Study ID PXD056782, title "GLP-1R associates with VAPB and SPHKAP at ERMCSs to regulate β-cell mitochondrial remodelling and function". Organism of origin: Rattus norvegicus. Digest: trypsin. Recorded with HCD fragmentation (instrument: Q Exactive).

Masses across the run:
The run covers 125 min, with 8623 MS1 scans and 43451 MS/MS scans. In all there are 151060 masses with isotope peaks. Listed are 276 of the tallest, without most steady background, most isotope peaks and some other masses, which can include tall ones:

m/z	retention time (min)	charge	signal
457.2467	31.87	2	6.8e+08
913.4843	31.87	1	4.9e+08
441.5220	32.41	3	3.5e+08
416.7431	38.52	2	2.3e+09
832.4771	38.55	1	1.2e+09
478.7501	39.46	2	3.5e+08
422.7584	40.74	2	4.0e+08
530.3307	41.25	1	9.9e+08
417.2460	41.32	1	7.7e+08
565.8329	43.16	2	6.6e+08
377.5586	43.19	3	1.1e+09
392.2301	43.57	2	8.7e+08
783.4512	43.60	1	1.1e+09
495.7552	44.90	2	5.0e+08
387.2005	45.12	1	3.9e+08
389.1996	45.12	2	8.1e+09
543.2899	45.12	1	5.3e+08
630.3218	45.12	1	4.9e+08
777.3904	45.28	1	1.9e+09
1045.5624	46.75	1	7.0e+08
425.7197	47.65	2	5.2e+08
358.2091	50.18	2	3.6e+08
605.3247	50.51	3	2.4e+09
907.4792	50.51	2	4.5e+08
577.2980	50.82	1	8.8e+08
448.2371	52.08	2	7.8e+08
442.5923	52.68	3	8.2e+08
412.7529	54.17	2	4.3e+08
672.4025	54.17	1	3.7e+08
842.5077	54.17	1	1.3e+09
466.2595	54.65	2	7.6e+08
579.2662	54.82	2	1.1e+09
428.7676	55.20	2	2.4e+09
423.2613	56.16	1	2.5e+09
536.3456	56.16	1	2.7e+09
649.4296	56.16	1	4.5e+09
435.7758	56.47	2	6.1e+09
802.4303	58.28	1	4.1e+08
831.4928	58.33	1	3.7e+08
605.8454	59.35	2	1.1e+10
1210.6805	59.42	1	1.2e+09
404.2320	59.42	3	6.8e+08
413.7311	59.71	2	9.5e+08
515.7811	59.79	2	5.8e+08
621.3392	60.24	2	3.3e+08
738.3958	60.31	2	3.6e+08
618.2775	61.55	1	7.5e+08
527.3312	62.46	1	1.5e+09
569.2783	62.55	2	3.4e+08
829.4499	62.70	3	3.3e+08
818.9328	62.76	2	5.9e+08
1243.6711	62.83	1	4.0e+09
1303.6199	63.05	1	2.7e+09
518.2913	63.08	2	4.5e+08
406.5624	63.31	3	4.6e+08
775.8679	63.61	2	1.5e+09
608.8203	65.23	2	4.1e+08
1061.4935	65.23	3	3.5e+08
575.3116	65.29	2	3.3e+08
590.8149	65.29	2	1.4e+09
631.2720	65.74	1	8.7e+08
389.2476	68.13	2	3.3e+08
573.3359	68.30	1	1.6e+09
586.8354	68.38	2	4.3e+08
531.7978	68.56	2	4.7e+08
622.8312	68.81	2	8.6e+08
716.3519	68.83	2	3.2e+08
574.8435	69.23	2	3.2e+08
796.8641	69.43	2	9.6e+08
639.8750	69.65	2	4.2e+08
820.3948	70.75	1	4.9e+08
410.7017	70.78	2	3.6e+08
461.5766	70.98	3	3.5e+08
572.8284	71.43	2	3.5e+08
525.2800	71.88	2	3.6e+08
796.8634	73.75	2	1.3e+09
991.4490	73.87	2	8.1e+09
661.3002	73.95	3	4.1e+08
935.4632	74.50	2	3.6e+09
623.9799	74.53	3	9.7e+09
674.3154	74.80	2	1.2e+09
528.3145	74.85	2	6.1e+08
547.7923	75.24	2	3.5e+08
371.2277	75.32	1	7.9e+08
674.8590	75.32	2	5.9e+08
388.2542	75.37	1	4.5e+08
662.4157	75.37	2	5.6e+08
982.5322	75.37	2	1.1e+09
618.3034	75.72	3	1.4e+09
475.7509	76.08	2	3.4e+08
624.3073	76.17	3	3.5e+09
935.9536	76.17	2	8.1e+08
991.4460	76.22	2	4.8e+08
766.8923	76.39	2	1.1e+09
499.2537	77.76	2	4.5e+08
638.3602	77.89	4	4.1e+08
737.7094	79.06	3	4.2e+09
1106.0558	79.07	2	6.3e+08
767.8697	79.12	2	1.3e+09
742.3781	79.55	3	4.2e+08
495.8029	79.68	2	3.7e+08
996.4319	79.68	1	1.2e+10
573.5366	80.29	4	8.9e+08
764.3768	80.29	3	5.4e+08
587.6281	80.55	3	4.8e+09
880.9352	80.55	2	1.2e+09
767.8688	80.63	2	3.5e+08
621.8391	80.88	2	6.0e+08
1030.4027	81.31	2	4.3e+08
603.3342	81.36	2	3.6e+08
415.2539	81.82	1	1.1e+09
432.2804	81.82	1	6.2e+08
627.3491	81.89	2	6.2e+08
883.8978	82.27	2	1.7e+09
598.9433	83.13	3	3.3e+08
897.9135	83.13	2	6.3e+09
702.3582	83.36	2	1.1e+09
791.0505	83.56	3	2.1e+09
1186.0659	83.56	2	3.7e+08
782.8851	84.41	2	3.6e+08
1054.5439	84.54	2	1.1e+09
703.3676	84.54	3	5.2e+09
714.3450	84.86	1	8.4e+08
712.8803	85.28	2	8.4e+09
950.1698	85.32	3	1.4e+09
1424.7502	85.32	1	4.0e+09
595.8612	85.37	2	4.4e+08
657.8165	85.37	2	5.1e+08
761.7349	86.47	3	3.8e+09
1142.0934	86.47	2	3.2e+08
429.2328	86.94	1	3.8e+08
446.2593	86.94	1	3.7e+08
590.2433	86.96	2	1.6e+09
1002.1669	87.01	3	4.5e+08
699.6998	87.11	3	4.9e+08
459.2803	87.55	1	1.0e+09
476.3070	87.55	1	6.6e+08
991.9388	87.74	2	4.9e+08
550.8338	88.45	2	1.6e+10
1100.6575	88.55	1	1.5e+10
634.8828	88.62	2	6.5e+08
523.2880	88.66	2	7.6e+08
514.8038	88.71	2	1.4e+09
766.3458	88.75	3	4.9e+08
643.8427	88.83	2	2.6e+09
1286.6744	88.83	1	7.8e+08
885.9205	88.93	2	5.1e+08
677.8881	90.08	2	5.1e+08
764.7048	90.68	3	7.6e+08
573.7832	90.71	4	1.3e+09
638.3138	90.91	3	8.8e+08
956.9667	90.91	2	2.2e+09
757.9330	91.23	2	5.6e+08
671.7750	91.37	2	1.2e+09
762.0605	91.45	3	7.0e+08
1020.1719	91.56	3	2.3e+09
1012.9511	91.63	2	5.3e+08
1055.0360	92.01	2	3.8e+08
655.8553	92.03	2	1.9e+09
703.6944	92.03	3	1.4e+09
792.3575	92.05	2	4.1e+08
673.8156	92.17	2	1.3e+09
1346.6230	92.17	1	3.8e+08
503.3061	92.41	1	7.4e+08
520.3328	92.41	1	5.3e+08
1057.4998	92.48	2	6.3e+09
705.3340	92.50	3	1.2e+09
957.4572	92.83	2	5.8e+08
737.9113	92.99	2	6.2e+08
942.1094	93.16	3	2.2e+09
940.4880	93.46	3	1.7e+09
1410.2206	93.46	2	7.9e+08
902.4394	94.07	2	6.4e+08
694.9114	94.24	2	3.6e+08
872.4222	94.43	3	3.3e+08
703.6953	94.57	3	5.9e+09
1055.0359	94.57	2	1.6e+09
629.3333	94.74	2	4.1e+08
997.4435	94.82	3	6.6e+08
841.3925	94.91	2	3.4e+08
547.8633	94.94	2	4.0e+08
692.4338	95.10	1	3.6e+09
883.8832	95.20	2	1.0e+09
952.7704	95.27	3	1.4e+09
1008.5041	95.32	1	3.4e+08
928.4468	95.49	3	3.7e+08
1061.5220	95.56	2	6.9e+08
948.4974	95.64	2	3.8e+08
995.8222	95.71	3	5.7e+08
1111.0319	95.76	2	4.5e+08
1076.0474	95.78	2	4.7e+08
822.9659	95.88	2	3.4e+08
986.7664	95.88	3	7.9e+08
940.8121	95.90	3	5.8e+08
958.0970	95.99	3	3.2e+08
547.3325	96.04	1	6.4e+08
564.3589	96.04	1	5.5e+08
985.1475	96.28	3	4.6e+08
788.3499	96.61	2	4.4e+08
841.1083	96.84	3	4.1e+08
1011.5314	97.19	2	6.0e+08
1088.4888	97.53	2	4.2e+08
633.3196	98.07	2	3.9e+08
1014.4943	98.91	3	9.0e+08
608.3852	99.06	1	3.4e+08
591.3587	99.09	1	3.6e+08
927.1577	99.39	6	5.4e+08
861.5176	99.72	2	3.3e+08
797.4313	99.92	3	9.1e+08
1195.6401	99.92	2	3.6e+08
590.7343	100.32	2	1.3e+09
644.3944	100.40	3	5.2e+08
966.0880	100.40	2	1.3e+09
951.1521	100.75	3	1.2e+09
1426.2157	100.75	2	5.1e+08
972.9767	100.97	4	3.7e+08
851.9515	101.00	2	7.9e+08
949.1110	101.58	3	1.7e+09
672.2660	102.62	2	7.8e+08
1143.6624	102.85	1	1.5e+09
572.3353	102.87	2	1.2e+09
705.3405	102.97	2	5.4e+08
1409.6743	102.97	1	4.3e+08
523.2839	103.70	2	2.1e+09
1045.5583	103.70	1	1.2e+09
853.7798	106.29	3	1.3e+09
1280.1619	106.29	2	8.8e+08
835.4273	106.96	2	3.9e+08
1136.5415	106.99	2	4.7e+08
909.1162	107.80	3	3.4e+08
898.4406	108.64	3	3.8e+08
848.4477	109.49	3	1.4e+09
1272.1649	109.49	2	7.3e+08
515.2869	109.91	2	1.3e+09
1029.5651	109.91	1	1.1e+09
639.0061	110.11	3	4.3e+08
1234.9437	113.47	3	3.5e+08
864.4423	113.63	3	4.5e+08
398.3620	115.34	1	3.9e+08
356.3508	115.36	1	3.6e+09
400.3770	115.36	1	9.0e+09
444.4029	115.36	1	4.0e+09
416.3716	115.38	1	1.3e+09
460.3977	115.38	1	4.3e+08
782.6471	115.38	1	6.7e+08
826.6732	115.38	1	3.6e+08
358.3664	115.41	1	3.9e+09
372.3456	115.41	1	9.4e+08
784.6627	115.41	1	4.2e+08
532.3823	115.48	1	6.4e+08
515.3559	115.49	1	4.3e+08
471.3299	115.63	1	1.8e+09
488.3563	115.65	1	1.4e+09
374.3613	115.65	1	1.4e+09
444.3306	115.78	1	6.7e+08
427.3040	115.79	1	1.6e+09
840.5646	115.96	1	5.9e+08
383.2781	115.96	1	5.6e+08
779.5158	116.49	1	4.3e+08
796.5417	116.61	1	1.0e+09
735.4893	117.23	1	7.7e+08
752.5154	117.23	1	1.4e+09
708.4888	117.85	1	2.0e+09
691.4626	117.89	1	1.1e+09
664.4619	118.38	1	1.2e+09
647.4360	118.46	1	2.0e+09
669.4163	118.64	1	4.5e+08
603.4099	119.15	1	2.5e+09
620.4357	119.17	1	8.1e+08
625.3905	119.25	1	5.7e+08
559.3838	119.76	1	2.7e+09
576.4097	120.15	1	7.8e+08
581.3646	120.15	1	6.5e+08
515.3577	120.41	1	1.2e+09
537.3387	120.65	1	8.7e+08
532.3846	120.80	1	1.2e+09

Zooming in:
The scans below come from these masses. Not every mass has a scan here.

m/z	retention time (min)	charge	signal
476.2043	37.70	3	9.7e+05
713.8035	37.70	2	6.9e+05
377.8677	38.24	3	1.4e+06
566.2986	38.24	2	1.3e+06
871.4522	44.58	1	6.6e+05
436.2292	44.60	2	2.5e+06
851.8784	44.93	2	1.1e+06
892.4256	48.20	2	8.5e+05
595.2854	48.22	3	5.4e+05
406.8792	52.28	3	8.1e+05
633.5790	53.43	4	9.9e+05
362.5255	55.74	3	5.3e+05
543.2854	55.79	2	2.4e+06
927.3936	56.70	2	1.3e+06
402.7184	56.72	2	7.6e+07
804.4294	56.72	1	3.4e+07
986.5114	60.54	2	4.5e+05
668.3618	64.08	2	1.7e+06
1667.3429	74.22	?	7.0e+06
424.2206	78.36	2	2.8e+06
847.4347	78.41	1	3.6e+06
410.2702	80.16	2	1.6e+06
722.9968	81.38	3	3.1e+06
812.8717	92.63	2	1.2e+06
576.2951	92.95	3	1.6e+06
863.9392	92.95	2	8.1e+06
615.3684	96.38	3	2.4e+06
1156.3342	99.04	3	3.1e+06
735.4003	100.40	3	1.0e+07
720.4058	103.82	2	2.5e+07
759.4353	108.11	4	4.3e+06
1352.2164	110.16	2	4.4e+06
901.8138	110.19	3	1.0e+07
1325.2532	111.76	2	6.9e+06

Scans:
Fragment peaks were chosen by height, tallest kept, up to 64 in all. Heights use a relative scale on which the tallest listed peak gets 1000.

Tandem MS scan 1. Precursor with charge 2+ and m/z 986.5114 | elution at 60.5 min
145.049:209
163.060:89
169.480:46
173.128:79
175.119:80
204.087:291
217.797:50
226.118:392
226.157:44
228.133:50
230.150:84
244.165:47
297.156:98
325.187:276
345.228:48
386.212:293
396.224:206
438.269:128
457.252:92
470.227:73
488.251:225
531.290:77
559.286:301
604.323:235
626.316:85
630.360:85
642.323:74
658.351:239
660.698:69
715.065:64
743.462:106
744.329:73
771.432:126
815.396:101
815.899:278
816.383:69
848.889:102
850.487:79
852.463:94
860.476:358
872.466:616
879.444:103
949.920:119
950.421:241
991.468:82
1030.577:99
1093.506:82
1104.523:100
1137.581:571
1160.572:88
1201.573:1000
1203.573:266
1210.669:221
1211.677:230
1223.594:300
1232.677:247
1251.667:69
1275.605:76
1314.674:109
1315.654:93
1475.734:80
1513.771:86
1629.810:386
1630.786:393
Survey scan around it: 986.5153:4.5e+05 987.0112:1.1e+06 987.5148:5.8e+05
Peptide call: APQVYVLPPPEEEM[+15.9949]TKK
Match probability: 30%
Alternative assignments: APQVYVLPP[+15.9949]PEEEMTKK 5%; anything else 65%
These differ only in where the modification sits.
Identified fragments for the first candidate:
mz,ion
1104.523,y9
1201.573,y10
1314.674,y11
297.156,b3
396.224,b4
559.286,b5
658.351,b6
771.432,b7
1137.581,y10-CH4SO
850.487,b8-H2O
531.290,a5
630.360,a6
325.187,int PQV
488.251,int PQVY

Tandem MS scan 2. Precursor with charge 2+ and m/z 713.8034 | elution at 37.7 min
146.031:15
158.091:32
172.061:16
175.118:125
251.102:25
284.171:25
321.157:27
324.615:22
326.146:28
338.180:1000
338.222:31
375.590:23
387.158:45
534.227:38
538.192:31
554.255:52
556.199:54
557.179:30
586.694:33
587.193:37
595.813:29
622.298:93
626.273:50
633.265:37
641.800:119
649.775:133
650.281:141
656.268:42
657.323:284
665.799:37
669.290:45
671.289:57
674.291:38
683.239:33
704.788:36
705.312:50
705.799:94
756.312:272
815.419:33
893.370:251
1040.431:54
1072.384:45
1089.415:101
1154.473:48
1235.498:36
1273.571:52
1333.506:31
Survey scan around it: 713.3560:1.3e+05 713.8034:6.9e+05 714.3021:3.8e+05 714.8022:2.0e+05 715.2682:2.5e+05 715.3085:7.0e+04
Peptide call: SGQNFHSDTDYR
Match probability: 99%
Identified fragments:
mz,ion
175.118,y1
338.180,y2
554.255,y4
669.290,y5
756.312,y6
893.370,y7
1040.431,y8
1154.473,y9
387.158,b4
534.227,b5
671.289,b6
1089.415,b10
158.091,y1-NH3
321.157,y2-NH3
633.265,y10-NH3(2+)
1072.384,b10-NH3
704.788,precursor-H2O(2+)

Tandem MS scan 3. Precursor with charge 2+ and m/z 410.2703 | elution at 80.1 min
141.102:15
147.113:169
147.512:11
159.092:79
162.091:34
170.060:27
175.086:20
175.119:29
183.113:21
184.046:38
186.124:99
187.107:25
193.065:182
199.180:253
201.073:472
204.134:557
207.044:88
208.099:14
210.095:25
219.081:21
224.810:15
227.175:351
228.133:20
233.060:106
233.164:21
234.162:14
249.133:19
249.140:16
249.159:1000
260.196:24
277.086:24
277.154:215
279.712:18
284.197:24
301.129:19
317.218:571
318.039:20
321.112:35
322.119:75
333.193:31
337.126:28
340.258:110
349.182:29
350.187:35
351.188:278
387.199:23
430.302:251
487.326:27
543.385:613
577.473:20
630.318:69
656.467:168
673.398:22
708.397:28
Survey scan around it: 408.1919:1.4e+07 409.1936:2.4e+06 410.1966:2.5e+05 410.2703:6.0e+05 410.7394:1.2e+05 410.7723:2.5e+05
Peptide call: YILLLGK
Match probability: 99%
Identified fragments:
mz,ion
147.113,y1
204.134,y2
317.218,y3
430.302,y4
543.385,y5
656.467,y6
277.154,b2
186.124,y2-H2O
187.107,y2-NH3
249.159,a2
199.180,int IL-CO
227.175,int IL
284.197,int LLG
340.258,int ILL

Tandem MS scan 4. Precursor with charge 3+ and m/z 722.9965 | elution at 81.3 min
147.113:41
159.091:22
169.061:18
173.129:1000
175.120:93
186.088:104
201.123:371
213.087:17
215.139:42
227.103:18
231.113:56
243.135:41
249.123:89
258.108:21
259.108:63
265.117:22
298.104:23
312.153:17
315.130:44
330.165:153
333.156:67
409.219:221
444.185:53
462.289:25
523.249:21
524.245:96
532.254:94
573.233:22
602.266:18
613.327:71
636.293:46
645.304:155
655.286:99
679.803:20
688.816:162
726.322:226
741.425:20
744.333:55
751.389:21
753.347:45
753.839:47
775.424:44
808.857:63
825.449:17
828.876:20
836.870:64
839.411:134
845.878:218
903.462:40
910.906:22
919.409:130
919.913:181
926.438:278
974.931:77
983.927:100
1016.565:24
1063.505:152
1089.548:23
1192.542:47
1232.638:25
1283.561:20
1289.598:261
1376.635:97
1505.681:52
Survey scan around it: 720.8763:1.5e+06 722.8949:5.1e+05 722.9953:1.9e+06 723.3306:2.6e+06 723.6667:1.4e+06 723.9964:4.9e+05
Peptide call: SIEFGQESPEHSLAMDFSR
Match probability: 99%
Identified fragments:
mz,ion
175.120,y1
409.219,y3
524.245,y4
655.286,y5
726.322,y6
839.411,y7
926.438,y8
1063.505,y9
532.254,y9(2+)
1192.542,y10
1289.598,y11
645.304,y11(2+)
1376.635,y12
688.816,y12(2+)
1505.681,y13
753.347,y13(2+)
845.878,y15(2+)
919.409,y16(2+)
983.927,y17(2+)
201.123,b2
330.165,b3
523.249,y9-H2O(2+)
636.293,y11-H2O(2+)
679.803,y12-H2O(2+)
744.333,y13-H2O(2+)
808.857,y14-NH3(2+)
836.870,y15-H2O(2+)
910.906,y16-NH3(2+)
974.931,y17-H2O(2+)
312.153,b3-H2O
173.129,a2
186.088,int GQ
215.139,int IE-CO
227.103,int PE
243.135,int IE
258.108,int QE
315.130,int GQE
333.156,int FGQ
919.913,y16(2+) iso1

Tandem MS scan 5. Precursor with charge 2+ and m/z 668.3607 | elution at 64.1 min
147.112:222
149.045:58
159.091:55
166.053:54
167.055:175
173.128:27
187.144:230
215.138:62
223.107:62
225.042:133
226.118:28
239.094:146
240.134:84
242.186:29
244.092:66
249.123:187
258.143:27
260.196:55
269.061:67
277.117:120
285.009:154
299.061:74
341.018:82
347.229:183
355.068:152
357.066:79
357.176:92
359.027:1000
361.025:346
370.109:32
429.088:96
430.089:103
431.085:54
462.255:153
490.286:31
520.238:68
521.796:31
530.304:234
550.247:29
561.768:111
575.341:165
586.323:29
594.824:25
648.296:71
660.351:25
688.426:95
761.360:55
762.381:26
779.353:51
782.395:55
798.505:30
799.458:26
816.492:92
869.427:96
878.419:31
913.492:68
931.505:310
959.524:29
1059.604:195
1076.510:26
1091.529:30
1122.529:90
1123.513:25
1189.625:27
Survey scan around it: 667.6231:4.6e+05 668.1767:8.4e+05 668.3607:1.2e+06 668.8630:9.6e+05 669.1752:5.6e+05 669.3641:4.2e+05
Peptide call: FEKDQIIDSLK
Match probability: 99%
Identified fragments:
mz,ion
147.112,y1
260.196,y2
347.229,y3
462.255,y4
575.341,y5
688.426,y6
816.492,y7
931.505,y8
1059.604,y9
530.304,y9(2+)
594.824,y10(2+)
277.117,b2
520.238,b4
648.296,b5
1076.510,b9
242.186,y2-H2O
799.458,y7-NH3
913.492,y8-H2O
521.796,y9-NH3(2+)
249.123,a2
357.176,int DQI

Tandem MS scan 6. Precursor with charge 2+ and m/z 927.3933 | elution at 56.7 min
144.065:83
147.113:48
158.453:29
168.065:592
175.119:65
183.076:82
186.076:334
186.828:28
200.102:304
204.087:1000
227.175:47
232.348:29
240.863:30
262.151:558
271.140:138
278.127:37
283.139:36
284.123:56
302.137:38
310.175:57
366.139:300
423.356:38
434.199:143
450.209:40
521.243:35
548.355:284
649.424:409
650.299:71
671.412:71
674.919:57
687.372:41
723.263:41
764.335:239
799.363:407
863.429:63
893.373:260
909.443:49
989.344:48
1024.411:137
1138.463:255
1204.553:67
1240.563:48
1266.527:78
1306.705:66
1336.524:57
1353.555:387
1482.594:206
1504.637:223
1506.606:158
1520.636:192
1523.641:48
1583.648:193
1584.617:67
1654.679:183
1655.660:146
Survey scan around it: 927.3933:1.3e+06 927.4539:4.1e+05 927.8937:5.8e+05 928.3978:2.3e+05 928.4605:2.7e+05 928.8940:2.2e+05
Peptide call: AQATESQNMENCLGDSR
Match probability: 99%
Identified fragments:
mz,ion
175.119,y1
262.151,y2
434.199,y4
650.299,y6
764.335,y7
893.373,y8
1024.411,y9
1138.463,y10
1266.527,y11
1353.555,y12
1482.594,y13
1583.648,y14
1654.679,y15
200.102,b2
271.140,b3
1336.524,y12-NH3
183.076,b2-NH3

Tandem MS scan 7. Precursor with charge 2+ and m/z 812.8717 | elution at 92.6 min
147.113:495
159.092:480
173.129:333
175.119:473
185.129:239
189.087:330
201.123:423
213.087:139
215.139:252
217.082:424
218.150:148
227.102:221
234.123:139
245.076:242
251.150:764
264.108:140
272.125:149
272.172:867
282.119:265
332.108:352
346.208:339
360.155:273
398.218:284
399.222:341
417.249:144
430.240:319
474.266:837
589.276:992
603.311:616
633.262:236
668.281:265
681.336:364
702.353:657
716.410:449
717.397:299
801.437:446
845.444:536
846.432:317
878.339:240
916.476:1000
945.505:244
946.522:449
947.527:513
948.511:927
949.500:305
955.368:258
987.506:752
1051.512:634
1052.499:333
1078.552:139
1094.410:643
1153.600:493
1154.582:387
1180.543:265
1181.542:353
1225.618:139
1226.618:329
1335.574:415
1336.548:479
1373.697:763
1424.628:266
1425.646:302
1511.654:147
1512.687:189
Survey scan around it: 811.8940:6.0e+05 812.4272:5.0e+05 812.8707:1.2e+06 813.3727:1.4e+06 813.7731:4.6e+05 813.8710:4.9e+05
Peptide call: ISDEECFVLGMEPR
Match probability: 99%
Identified fragments:
mz,ion
175.119,y1
272.172,y2
589.276,y5
702.353,y6
801.437,y7
948.511,y8
1051.512,y9
1180.543,y10
1424.628,y12
1511.654,y13
201.123,b2
1335.574,b12-H2O
173.129,a2
1181.542,y10 iso1
Likely also present: SEDSTKDDTDLGALAAEIEGAGAAK/3 at m/z 812.39, with y1 147.113, b2 217.082, y2 218.150, b3 332.108, y4 346.208, y5 417.249, y6 474.266, y7 603.311, b8 878.339, y10 916.476, y11 987.506, b10 1094.410

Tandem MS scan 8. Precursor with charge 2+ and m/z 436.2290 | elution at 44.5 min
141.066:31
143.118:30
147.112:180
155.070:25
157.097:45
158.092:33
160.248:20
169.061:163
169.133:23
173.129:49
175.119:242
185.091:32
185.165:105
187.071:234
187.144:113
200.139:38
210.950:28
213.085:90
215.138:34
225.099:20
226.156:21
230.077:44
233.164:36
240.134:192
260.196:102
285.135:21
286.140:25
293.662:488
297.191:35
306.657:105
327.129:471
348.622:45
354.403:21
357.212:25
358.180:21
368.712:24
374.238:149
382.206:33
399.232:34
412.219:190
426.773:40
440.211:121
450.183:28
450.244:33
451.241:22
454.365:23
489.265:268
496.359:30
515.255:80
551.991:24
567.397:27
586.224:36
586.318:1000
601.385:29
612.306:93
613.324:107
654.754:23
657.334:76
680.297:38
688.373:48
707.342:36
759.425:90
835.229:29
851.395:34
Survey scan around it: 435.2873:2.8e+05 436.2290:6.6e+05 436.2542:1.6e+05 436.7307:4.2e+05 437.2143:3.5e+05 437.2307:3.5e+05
Peptide call: EGVPDNIK
Match probability: 99%
Identified fragments:
mz,ion
147.112,y1
260.196,y2
374.238,y3
489.265,y4
586.318,y5
293.662,y5(2+)
187.071,b2
286.140,b3
357.212,y3-NH3
169.061,b2-H2O
157.097,int GV
185.091,int PD-CO
213.085,int PD
230.077,int DN
327.129,int PDN
440.211,int PDNI

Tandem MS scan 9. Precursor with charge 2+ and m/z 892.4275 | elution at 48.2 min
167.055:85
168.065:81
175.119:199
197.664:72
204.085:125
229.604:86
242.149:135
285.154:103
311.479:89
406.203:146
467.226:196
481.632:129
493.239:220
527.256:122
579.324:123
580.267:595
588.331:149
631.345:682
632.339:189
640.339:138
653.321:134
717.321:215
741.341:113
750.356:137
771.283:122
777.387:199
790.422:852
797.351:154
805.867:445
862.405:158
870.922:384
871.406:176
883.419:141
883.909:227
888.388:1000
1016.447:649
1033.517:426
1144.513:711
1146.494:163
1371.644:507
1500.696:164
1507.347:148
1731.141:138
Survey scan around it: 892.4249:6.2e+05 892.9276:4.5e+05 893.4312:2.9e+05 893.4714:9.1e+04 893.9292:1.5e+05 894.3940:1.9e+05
Peptide call: [+43.0058]-LQQNLQQGNHSSGSSR
Match probability: 85%
Alternative assignments: anything else 15%
Identified fragments:
mz,ion
175.119,y1
406.203,y4
493.239,y5
580.267,y6
717.321,y7
888.388,y9
1016.447,y10
1144.513,y11
1371.644,y13
750.356,y14(2+)
285.154,b2
527.256,b4
640.339,b5
741.341,y14-H2O(2+)
805.867,y15-NH3(2+)
883.419,precursor-H2O(2+)
883.909,precursor-NH3(2+)
242.149,int LQ

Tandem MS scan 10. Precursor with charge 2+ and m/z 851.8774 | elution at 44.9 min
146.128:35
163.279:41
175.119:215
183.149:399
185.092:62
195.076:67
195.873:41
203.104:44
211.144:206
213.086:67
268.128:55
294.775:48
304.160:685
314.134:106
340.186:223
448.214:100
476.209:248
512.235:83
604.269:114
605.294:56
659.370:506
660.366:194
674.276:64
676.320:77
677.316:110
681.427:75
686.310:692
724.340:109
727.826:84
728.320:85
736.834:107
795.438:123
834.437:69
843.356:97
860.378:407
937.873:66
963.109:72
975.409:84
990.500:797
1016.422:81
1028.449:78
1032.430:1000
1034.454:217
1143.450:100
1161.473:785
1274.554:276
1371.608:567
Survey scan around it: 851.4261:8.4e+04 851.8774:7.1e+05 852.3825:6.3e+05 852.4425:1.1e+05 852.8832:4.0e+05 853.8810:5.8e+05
Peptide call: ETTPLEGDQQQGDER
Match probability: 99%
Identified fragments:
mz,ion
175.119,y1
304.160,y2
476.209,y4
604.269,y5
860.378,y7
975.409,y8
1032.430,y9
1161.473,y10
1274.554,y11
1371.608,y12
686.310,y12(2+)
736.834,y13(2+)
1143.450,y10-H2O
727.826,y13-H2O(2+)
728.320,y13-NH3(2+)
213.086,b2-H2O
314.134,b3-H2O
203.104,a2
183.149,int PL-CO
211.144,int PL
340.186,int PLE
512.235,int PLEGD

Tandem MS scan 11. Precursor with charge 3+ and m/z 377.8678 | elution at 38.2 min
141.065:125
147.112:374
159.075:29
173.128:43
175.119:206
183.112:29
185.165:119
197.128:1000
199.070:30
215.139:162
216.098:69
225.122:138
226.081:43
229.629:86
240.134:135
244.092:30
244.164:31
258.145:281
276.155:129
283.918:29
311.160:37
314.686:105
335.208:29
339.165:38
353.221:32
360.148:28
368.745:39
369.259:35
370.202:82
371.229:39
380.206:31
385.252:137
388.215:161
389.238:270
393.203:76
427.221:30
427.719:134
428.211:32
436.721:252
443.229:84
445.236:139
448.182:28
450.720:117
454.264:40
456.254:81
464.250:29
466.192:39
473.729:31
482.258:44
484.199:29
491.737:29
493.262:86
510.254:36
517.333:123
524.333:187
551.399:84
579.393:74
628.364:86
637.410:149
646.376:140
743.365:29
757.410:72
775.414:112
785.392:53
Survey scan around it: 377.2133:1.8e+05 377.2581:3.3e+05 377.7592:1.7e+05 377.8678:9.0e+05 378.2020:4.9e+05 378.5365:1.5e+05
Peptide call: ELNEEKLEK
Match probability: 99%
Identified fragments:
mz,ion
147.112,y1
276.155,y2
389.238,y3
517.333,y4
646.376,y5
775.414,y6
388.215,y6(2+)
445.236,y7(2+)
743.365,b6
258.145,y2-H2O
371.229,y3-H2O
628.364,y5-H2O
314.686,y5-H2O(2+)
757.410,y6-H2O
436.721,y7-NH3(2+)
493.262,y8-NH3(2+)
225.122,b2-H2O
339.165,b3-H2O
215.139,a2
216.098,int NE-CO
226.081,int NE-H2O
244.092,int NE

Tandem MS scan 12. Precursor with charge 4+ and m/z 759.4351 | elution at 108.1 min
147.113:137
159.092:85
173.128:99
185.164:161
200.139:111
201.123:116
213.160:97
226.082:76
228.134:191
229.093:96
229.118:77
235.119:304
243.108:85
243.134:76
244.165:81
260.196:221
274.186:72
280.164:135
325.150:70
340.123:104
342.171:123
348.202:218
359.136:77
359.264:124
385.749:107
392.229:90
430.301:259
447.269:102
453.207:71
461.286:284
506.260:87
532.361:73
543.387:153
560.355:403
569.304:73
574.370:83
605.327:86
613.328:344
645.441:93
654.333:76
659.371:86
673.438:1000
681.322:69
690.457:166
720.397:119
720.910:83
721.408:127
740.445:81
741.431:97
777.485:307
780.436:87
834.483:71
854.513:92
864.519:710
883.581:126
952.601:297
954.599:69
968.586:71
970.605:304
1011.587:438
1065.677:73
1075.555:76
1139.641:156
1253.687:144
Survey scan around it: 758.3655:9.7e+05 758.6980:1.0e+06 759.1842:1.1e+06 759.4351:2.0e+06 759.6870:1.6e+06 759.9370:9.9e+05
Peptide call: VLPHLIPLSIENNLNLNQFSSFIAVIK selected as M+1
Match probability: 98%
Identified fragments:
mz,ion
147.113,y1
260.196,y2
359.264,y3
430.301,y4
543.387,y5
690.457,y6
777.485,y7
864.519,y8
1011.587,y9
1139.641,y10
1253.687,y11
213.160,b2
447.269,b4
560.355,b5
673.438,b6
385.749,b7(2+)
883.581,b8
970.605,b9
720.910,b13(2+)
834.483,b15(2+)
952.601,b9-H2O
1065.677,b10-H2O
185.164,a2
532.361,a5
645.441,a6
173.128,int LS-CO
200.139,int NL-CO
201.123,int LS
228.134,int NL
229.093,int NN
235.119,int PH
243.108,int NQ
243.134,int IE
348.202,int LPH
461.286,int LPHL
721.408,b13(2+) iso1

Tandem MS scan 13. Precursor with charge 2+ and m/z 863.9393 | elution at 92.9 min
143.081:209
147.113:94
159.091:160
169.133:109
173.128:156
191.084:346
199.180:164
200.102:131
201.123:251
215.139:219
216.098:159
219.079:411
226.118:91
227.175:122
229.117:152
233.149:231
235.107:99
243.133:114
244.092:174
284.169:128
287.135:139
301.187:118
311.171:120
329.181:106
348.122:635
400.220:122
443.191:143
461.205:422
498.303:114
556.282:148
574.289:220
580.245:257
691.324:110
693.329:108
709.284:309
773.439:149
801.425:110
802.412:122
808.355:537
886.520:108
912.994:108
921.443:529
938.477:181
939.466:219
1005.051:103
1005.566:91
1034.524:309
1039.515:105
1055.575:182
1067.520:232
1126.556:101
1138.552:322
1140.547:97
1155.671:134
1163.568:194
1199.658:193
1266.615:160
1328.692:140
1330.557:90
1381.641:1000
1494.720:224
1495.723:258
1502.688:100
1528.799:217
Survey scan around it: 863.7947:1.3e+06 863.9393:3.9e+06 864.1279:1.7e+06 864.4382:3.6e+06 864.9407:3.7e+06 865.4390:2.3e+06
Peptide call: SMELLVEHQAQDILT
Match probability: 99%
Identified fragments:
mz,ion
233.149,y2
219.079,b2
348.122,b3
461.205,b4
574.289,b5
939.466,b8
1067.520,b9
1138.552,b10
1266.615,b11
1381.641,b12
691.324,b12(2+)
1494.720,b13
215.139,y2-H2O
443.191,b4-H2O
556.282,b5-H2O
921.443,b8-H2O
191.084,a2
199.180,int LL-CO
200.102,int QA
201.123,int VE-CO
216.098,int QD-CO
227.175,int LL
229.117,int VE
243.133,int EL
244.092,int QD
1495.723,b13 iso1

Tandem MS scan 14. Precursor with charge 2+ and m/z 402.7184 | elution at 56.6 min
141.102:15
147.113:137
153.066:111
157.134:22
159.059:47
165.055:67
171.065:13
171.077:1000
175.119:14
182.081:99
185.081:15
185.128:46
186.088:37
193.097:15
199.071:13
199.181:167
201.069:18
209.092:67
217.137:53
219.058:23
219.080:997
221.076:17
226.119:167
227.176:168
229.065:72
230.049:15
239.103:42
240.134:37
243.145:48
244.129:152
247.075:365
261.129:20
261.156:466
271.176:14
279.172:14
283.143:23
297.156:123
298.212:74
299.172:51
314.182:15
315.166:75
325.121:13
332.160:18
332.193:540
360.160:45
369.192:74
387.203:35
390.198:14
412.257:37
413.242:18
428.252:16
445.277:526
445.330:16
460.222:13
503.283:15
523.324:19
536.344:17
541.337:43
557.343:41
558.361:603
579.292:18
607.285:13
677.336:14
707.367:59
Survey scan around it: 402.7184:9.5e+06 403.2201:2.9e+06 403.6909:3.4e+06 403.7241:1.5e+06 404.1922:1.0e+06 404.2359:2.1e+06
Peptide call: DMLLANK
Match probability: 99%
Identified fragments:
mz,ion
147.113,y1
261.156,y2
332.193,y3
445.277,y4
558.361,y5
247.075,b2
360.160,b3
243.145,y2-H2O
244.129,y2-NH3
314.182,y3-H2O
315.166,y3-NH3
428.252,y4-NH3
541.337,y5-NH3
229.065,b2-H2O
219.080,a2
157.134,int LA-CO
185.128,int LA
186.088,int AN
199.181,int LL-CO
227.176,int LL
298.212,int LLA
299.172,int LAN
412.257,int LLAN

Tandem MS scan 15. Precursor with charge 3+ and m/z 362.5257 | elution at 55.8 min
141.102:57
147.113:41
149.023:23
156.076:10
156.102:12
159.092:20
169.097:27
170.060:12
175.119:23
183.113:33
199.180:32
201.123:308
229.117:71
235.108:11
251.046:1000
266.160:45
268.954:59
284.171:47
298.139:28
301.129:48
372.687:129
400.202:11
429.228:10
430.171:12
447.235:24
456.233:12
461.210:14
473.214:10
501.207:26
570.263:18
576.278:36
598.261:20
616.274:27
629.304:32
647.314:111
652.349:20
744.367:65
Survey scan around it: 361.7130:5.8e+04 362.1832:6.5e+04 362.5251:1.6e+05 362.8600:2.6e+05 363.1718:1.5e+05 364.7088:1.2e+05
Peptide call: DLLPAEYHK
Match probability: 99%
Identified fragments:
mz,ion
147.113,y1
284.171,y2
447.235,y3
576.278,y4
647.314,y5
744.367,y6
372.687,y6(2+)
429.228,y7(2+)
229.117,b2
266.160,y2-H2O
629.304,y5-H2O
201.123,a2
298.139,int PAE
430.171,int EYH
501.207,int AEYH
598.261,int PAEYH

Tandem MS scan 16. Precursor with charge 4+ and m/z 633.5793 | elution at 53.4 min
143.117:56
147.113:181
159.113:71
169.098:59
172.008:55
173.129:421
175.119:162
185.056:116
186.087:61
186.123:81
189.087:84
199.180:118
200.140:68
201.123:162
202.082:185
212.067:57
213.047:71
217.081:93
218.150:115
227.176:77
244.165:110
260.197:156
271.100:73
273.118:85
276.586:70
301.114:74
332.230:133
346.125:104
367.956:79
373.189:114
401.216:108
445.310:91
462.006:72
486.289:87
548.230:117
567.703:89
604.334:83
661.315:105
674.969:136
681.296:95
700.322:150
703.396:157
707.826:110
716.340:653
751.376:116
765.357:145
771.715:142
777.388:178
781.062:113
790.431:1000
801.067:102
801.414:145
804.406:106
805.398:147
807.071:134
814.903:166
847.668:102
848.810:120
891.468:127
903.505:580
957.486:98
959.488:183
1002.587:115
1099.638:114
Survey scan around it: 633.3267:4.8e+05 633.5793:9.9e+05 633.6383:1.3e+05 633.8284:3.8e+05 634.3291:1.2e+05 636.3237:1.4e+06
Peptide call: LSNADIHGVHSENGPVLSEELGKK selected as M+1
Match probability: 85%
Alternative assignments: anything else 15%
Identified fragments:
mz,ion
147.113,y1
332.230,y3
445.310,y4
703.396,y6
790.431,y7
903.505,y8
1002.587,y9
1099.638,y10
777.388,y22(3+)
201.123,b2
751.376,b7
716.340,b14(2+)
707.826,b14-NH3(2+)
805.398,b16-H2O(2+)
173.129,a2
186.087,int NA
186.123,int GK
189.087,int SE-CO
202.082,int SN
217.081,int SE
273.118,int SNA
301.114,int NAD
346.125,int SEE

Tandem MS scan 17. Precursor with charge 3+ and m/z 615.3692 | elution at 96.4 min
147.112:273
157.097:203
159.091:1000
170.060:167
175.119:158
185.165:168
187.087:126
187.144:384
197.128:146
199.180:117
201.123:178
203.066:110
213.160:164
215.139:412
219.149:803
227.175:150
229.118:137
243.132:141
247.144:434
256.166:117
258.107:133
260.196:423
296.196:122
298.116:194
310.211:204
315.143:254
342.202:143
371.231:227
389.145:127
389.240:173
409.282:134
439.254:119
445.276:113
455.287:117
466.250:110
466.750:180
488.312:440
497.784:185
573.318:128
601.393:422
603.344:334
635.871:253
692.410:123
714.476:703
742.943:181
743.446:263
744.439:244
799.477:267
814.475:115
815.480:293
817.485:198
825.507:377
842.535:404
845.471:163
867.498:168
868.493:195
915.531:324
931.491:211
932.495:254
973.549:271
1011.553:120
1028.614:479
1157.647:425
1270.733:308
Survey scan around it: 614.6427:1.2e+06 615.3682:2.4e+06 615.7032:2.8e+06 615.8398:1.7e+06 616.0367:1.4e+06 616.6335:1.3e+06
Peptide call: FVLTILELSVRPSELK
Match probability: 99%
Identified fragments:
mz,ion
147.112,y1
260.196,y2
389.240,y3
573.318,y5
915.531,y8
1028.614,y9
1157.647,y10
1270.733,y11
635.871,y11(2+)
692.410,y12(2+)
742.943,y13(2+)
799.477,y14(2+)
247.144,b2
371.231,y3-H2O
219.149,a2
743.446,y13(2+) iso1
Likely also present: SDWQLIVELK/2 at m/z 615.84, with b2 203.066, b3 389.145, y5 601.393, y6 714.476, y7 842.535

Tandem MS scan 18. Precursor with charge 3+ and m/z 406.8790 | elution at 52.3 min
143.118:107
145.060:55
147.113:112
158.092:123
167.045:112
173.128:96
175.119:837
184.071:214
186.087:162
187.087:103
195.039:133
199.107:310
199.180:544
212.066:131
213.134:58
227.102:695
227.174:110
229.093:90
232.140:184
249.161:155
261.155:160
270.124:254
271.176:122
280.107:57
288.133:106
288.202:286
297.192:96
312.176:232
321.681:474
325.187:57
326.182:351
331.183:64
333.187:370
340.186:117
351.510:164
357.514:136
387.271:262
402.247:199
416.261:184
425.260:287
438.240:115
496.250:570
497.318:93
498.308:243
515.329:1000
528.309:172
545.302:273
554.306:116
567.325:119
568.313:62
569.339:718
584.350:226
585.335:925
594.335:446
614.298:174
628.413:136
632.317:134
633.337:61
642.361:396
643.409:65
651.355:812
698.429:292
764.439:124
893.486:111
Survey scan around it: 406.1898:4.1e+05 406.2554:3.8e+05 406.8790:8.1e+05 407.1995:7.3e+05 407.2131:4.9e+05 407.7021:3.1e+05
Peptide call: NNPEIPELHR
Match probability: 99%
Identified fragments:
mz,ion
175.119,y1
312.176,y2
425.260,y3
213.134,y3(2+)
554.306,y4
651.355,y5
326.182,y5(2+)
764.439,y6
893.486,y7
229.093,b2
158.092,y1-NH3
438.240,y7-H2O(2+)
212.066,b2-NH3
340.186,int PEI

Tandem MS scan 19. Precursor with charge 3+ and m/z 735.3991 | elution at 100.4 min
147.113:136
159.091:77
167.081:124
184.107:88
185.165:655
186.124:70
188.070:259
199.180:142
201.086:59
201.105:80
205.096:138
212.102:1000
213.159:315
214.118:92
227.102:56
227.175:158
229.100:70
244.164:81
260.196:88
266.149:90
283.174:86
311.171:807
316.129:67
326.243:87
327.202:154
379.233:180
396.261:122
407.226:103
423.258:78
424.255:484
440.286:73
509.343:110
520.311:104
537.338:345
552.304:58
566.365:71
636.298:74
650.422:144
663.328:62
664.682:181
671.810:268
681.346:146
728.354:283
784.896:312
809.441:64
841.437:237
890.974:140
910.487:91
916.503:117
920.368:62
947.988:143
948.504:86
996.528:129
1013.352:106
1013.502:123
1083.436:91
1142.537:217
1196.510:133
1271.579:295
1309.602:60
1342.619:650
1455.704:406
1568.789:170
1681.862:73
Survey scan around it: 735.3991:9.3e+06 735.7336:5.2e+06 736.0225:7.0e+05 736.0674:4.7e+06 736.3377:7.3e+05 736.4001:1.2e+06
Peptide call: VLPNVLLIAEECTKEEYIK
Match probability: 99%
Identified fragments:
mz,ion
147.113,y1
260.196,y2
423.258,y3
552.304,y4
681.346,y5
809.441,y6
910.487,y7
1013.502,y8
1142.537,y9
1271.579,y10
636.298,y10(2+)
1342.619,y11
671.810,y11(2+)
1455.704,y12
728.354,y12(2+)
1568.789,y13
784.896,y13(2+)
1681.862,y14
841.437,y14(2+)
890.974,y15(2+)
947.988,y16(2+)
996.528,y17(2+)
664.682,y17(3+)
213.159,b2
424.255,b4
663.328,y5-H2O
407.226,b4-NH3
185.165,a2
396.261,a4
184.107,int PN-CO
186.124,int NV-CO
199.180,int LL-CO
201.086,int AE
212.102,int PN
214.118,int NV
227.175,int LL
311.171,int PNV
326.243,int VLL
327.202,int NVL
440.286,int NVLL
537.338,int PNVLL
650.422,int PNVLLI

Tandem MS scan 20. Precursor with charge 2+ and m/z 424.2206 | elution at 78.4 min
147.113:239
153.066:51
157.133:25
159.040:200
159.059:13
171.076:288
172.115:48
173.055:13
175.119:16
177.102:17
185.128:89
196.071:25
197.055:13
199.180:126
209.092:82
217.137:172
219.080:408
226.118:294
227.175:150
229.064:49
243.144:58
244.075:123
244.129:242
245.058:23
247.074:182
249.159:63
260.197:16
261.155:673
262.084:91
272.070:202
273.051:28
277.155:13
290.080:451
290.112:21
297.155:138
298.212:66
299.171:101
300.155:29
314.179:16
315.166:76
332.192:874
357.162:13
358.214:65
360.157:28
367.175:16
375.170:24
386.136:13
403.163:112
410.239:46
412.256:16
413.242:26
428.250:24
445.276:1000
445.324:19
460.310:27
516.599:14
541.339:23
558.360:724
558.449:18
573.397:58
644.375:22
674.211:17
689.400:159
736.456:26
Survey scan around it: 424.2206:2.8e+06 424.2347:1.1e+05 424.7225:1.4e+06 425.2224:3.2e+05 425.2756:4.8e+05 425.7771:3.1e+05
Against scan 14, this peptide measures about 43.00 Da heavier. Shared peaks include that scan's y1, y2, y3, y4 and y5. Moved by the same mass: scan 14's b2 to 290.080, b3 to 403.163.
Peptide call: [+43.0058]-DMLLANK
Match probability: 90%
Identified fragments:
mz,ion
147.113,y1
261.155,y2
332.192,y3
445.276,y4
558.360,y5
689.400,y6
159.040,b1
290.080,b2
403.163,b3
243.144,y2-H2O
244.129,y2-NH3
314.179,y3-H2O
315.166,y3-NH3
428.250,y4-NH3
541.339,y5-NH3
272.070,b2-H2O
262.084,a2
375.170,a3
157.133,int LA-CO
185.128,int LA
199.180,int LL-CO
227.175,int LL
298.212,int LLA
299.171,int LAN
358.214,int MLL
412.256,int LLAN

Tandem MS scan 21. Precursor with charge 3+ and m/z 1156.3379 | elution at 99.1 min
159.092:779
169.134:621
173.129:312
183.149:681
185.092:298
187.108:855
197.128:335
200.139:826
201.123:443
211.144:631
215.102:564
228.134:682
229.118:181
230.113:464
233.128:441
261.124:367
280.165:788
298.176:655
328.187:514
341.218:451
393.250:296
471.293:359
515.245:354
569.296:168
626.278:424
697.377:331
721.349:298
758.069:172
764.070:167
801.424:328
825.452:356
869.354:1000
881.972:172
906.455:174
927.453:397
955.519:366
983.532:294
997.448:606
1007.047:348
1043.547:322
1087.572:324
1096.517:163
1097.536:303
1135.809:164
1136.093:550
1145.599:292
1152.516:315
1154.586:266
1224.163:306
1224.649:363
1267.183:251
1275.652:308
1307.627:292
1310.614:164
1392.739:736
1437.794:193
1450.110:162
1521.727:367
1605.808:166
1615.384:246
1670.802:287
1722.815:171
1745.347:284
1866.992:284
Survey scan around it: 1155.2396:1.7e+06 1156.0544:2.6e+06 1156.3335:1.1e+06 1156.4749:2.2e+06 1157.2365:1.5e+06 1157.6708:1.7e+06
Peptide call: no confident match

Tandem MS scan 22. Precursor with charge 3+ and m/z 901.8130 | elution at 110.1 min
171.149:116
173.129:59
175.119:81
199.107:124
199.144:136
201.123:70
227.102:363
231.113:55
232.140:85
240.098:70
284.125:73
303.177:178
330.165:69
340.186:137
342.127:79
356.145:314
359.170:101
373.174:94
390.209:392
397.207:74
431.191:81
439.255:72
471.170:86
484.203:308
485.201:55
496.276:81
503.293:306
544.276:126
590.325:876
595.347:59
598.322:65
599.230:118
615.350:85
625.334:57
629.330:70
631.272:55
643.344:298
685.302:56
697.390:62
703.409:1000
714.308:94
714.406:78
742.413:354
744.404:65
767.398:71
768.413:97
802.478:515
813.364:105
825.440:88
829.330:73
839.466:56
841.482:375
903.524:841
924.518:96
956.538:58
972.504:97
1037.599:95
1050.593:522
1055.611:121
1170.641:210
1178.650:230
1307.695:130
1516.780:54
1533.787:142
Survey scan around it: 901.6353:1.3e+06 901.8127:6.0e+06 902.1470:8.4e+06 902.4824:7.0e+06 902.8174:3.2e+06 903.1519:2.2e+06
Peptide call: VVFGPELVTLDPEEQFTVLSLSAGR
Match probability: 99%
Identified fragments:
mz,ion
175.119,y1
232.140,y2
303.177,y3
390.209,y4
503.293,y5
590.325,y6
703.409,y7
802.478,y8
903.524,y9
1050.593,y10
1178.650,y11
1307.695,y12
1533.787,y14
767.398,y14(2+)
199.144,b2
629.330,b6
742.413,b7
841.482,b8
1055.611,b10
1170.641,b11
972.504,y18-H2O(2+)
924.518,b9-H2O
1037.599,b10-H2O
171.149,a2
173.129,int VT-CO
199.107,int PE-CO
201.123,int VT
227.102,int PE
284.125,int GPE
330.165,int TLD
340.186,int PEL
342.127,int DPE
356.145,int PEE
397.207,int GPEL
431.191,int FGPE
439.255,int PELV
471.170,int DPEE
484.203,int PEEQ
631.272,int PEEQF

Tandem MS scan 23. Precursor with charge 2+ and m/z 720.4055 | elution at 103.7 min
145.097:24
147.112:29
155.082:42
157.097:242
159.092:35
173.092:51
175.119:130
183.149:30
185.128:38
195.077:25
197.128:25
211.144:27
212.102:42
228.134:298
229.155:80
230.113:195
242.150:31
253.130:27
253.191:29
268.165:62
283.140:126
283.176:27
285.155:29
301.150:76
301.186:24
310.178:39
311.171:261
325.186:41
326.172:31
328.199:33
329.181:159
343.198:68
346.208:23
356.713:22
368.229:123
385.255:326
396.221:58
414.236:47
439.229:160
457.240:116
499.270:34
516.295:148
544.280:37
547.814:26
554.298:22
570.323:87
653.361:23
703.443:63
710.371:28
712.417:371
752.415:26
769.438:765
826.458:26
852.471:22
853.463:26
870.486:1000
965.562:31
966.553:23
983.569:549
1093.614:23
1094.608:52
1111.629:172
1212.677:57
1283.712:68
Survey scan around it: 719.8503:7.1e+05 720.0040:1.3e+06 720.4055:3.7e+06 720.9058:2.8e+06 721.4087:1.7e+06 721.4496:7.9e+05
Peptide call: [+43.0058]-LATQLTGPVMPIR
Match probability: 90%
Identified fragments:
mz,ion
175.119,y1
385.255,y3
516.295,y4
712.417,y6
356.713,y6(2+)
769.438,y7
870.486,y8
983.569,y9
1111.629,y10
1212.677,y11
1283.712,y12
157.097,b1
228.134,b2
329.181,b3
457.240,b4
570.323,b5
368.229,y3-NH3
499.270,y4-NH3
752.415,y7-NH3
852.471,y8-H2O
853.463,y8-NH3
965.562,y9-H2O
1093.614,y10-H2O
1094.608,y10-NH3
311.171,b3-H2O
439.229,b4-H2O
653.361,b6-H2O
301.186,a3
145.097,int AT-CO
155.082,int GP
173.092,int AT
183.149,int PI-CO
197.128,int PV
211.144,int PI
212.102,int TQ-H2O
230.113,int TQ
242.150,int QL
283.140,int ATQ-H2O
301.150,int ATQ
325.186,int TQL-H2O
343.198,int TQL
414.236,int ATQL

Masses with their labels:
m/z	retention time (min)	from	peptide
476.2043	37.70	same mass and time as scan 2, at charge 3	SGQNFHSDTDYR
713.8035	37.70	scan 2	SGQNFHSDTDYR
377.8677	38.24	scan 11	ELNEEKLEK
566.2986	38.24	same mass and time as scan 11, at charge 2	ELNEEKLEK
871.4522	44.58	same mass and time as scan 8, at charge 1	EGVPDNIK
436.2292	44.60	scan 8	EGVPDNIK
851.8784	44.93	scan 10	ETTPLEGDQQQGDER
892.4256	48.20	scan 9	[+43.0058]-LQQNLQQGNHSSGSSR
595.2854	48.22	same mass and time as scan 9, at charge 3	[+43.0058]-LQQNLQQGNHSSGSSR
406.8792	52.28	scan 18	NNPEIPELHR
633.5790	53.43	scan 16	LSNADIHGVHSENGPVLSEELGKK selected as M+1
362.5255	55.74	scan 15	DLLPAEYHK
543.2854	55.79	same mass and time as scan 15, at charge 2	DLLPAEYHK
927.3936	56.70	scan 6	AQATESQNMENCLGDSR
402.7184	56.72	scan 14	DMLLANK
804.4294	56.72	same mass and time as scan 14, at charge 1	DMLLANK
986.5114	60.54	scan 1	APQVYVLPPPEEEM[+15.9949]TKK (only a guess)
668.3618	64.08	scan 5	FEKDQIIDSLK
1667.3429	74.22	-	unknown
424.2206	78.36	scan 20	[+43.0058]-DMLLANK
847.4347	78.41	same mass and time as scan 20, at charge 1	[+43.0058]-DMLLANK
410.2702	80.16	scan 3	YILLLGK
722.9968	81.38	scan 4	SIEFGQESPEHSLAMDFSR
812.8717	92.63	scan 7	ISDEECFVLGMEPR
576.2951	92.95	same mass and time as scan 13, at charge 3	SMELLVEHQAQDILT
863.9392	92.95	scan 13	SMELLVEHQAQDILT
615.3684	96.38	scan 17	FVLTILELSVRPSELK
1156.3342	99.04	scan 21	unknown
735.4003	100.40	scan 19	VLPNVLLIAEECTKEEYIK
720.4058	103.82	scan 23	[+43.0058]-LATQLTGPVMPIR
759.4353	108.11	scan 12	VLPHLIPLSIENNLNLNQFSSFIAVIK selected as M+1
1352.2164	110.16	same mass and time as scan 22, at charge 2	VVFGPELVTLDPEEQFTVLSLSAGR
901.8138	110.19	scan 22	VVFGPELVTLDPEEQFTVLSLSAGR
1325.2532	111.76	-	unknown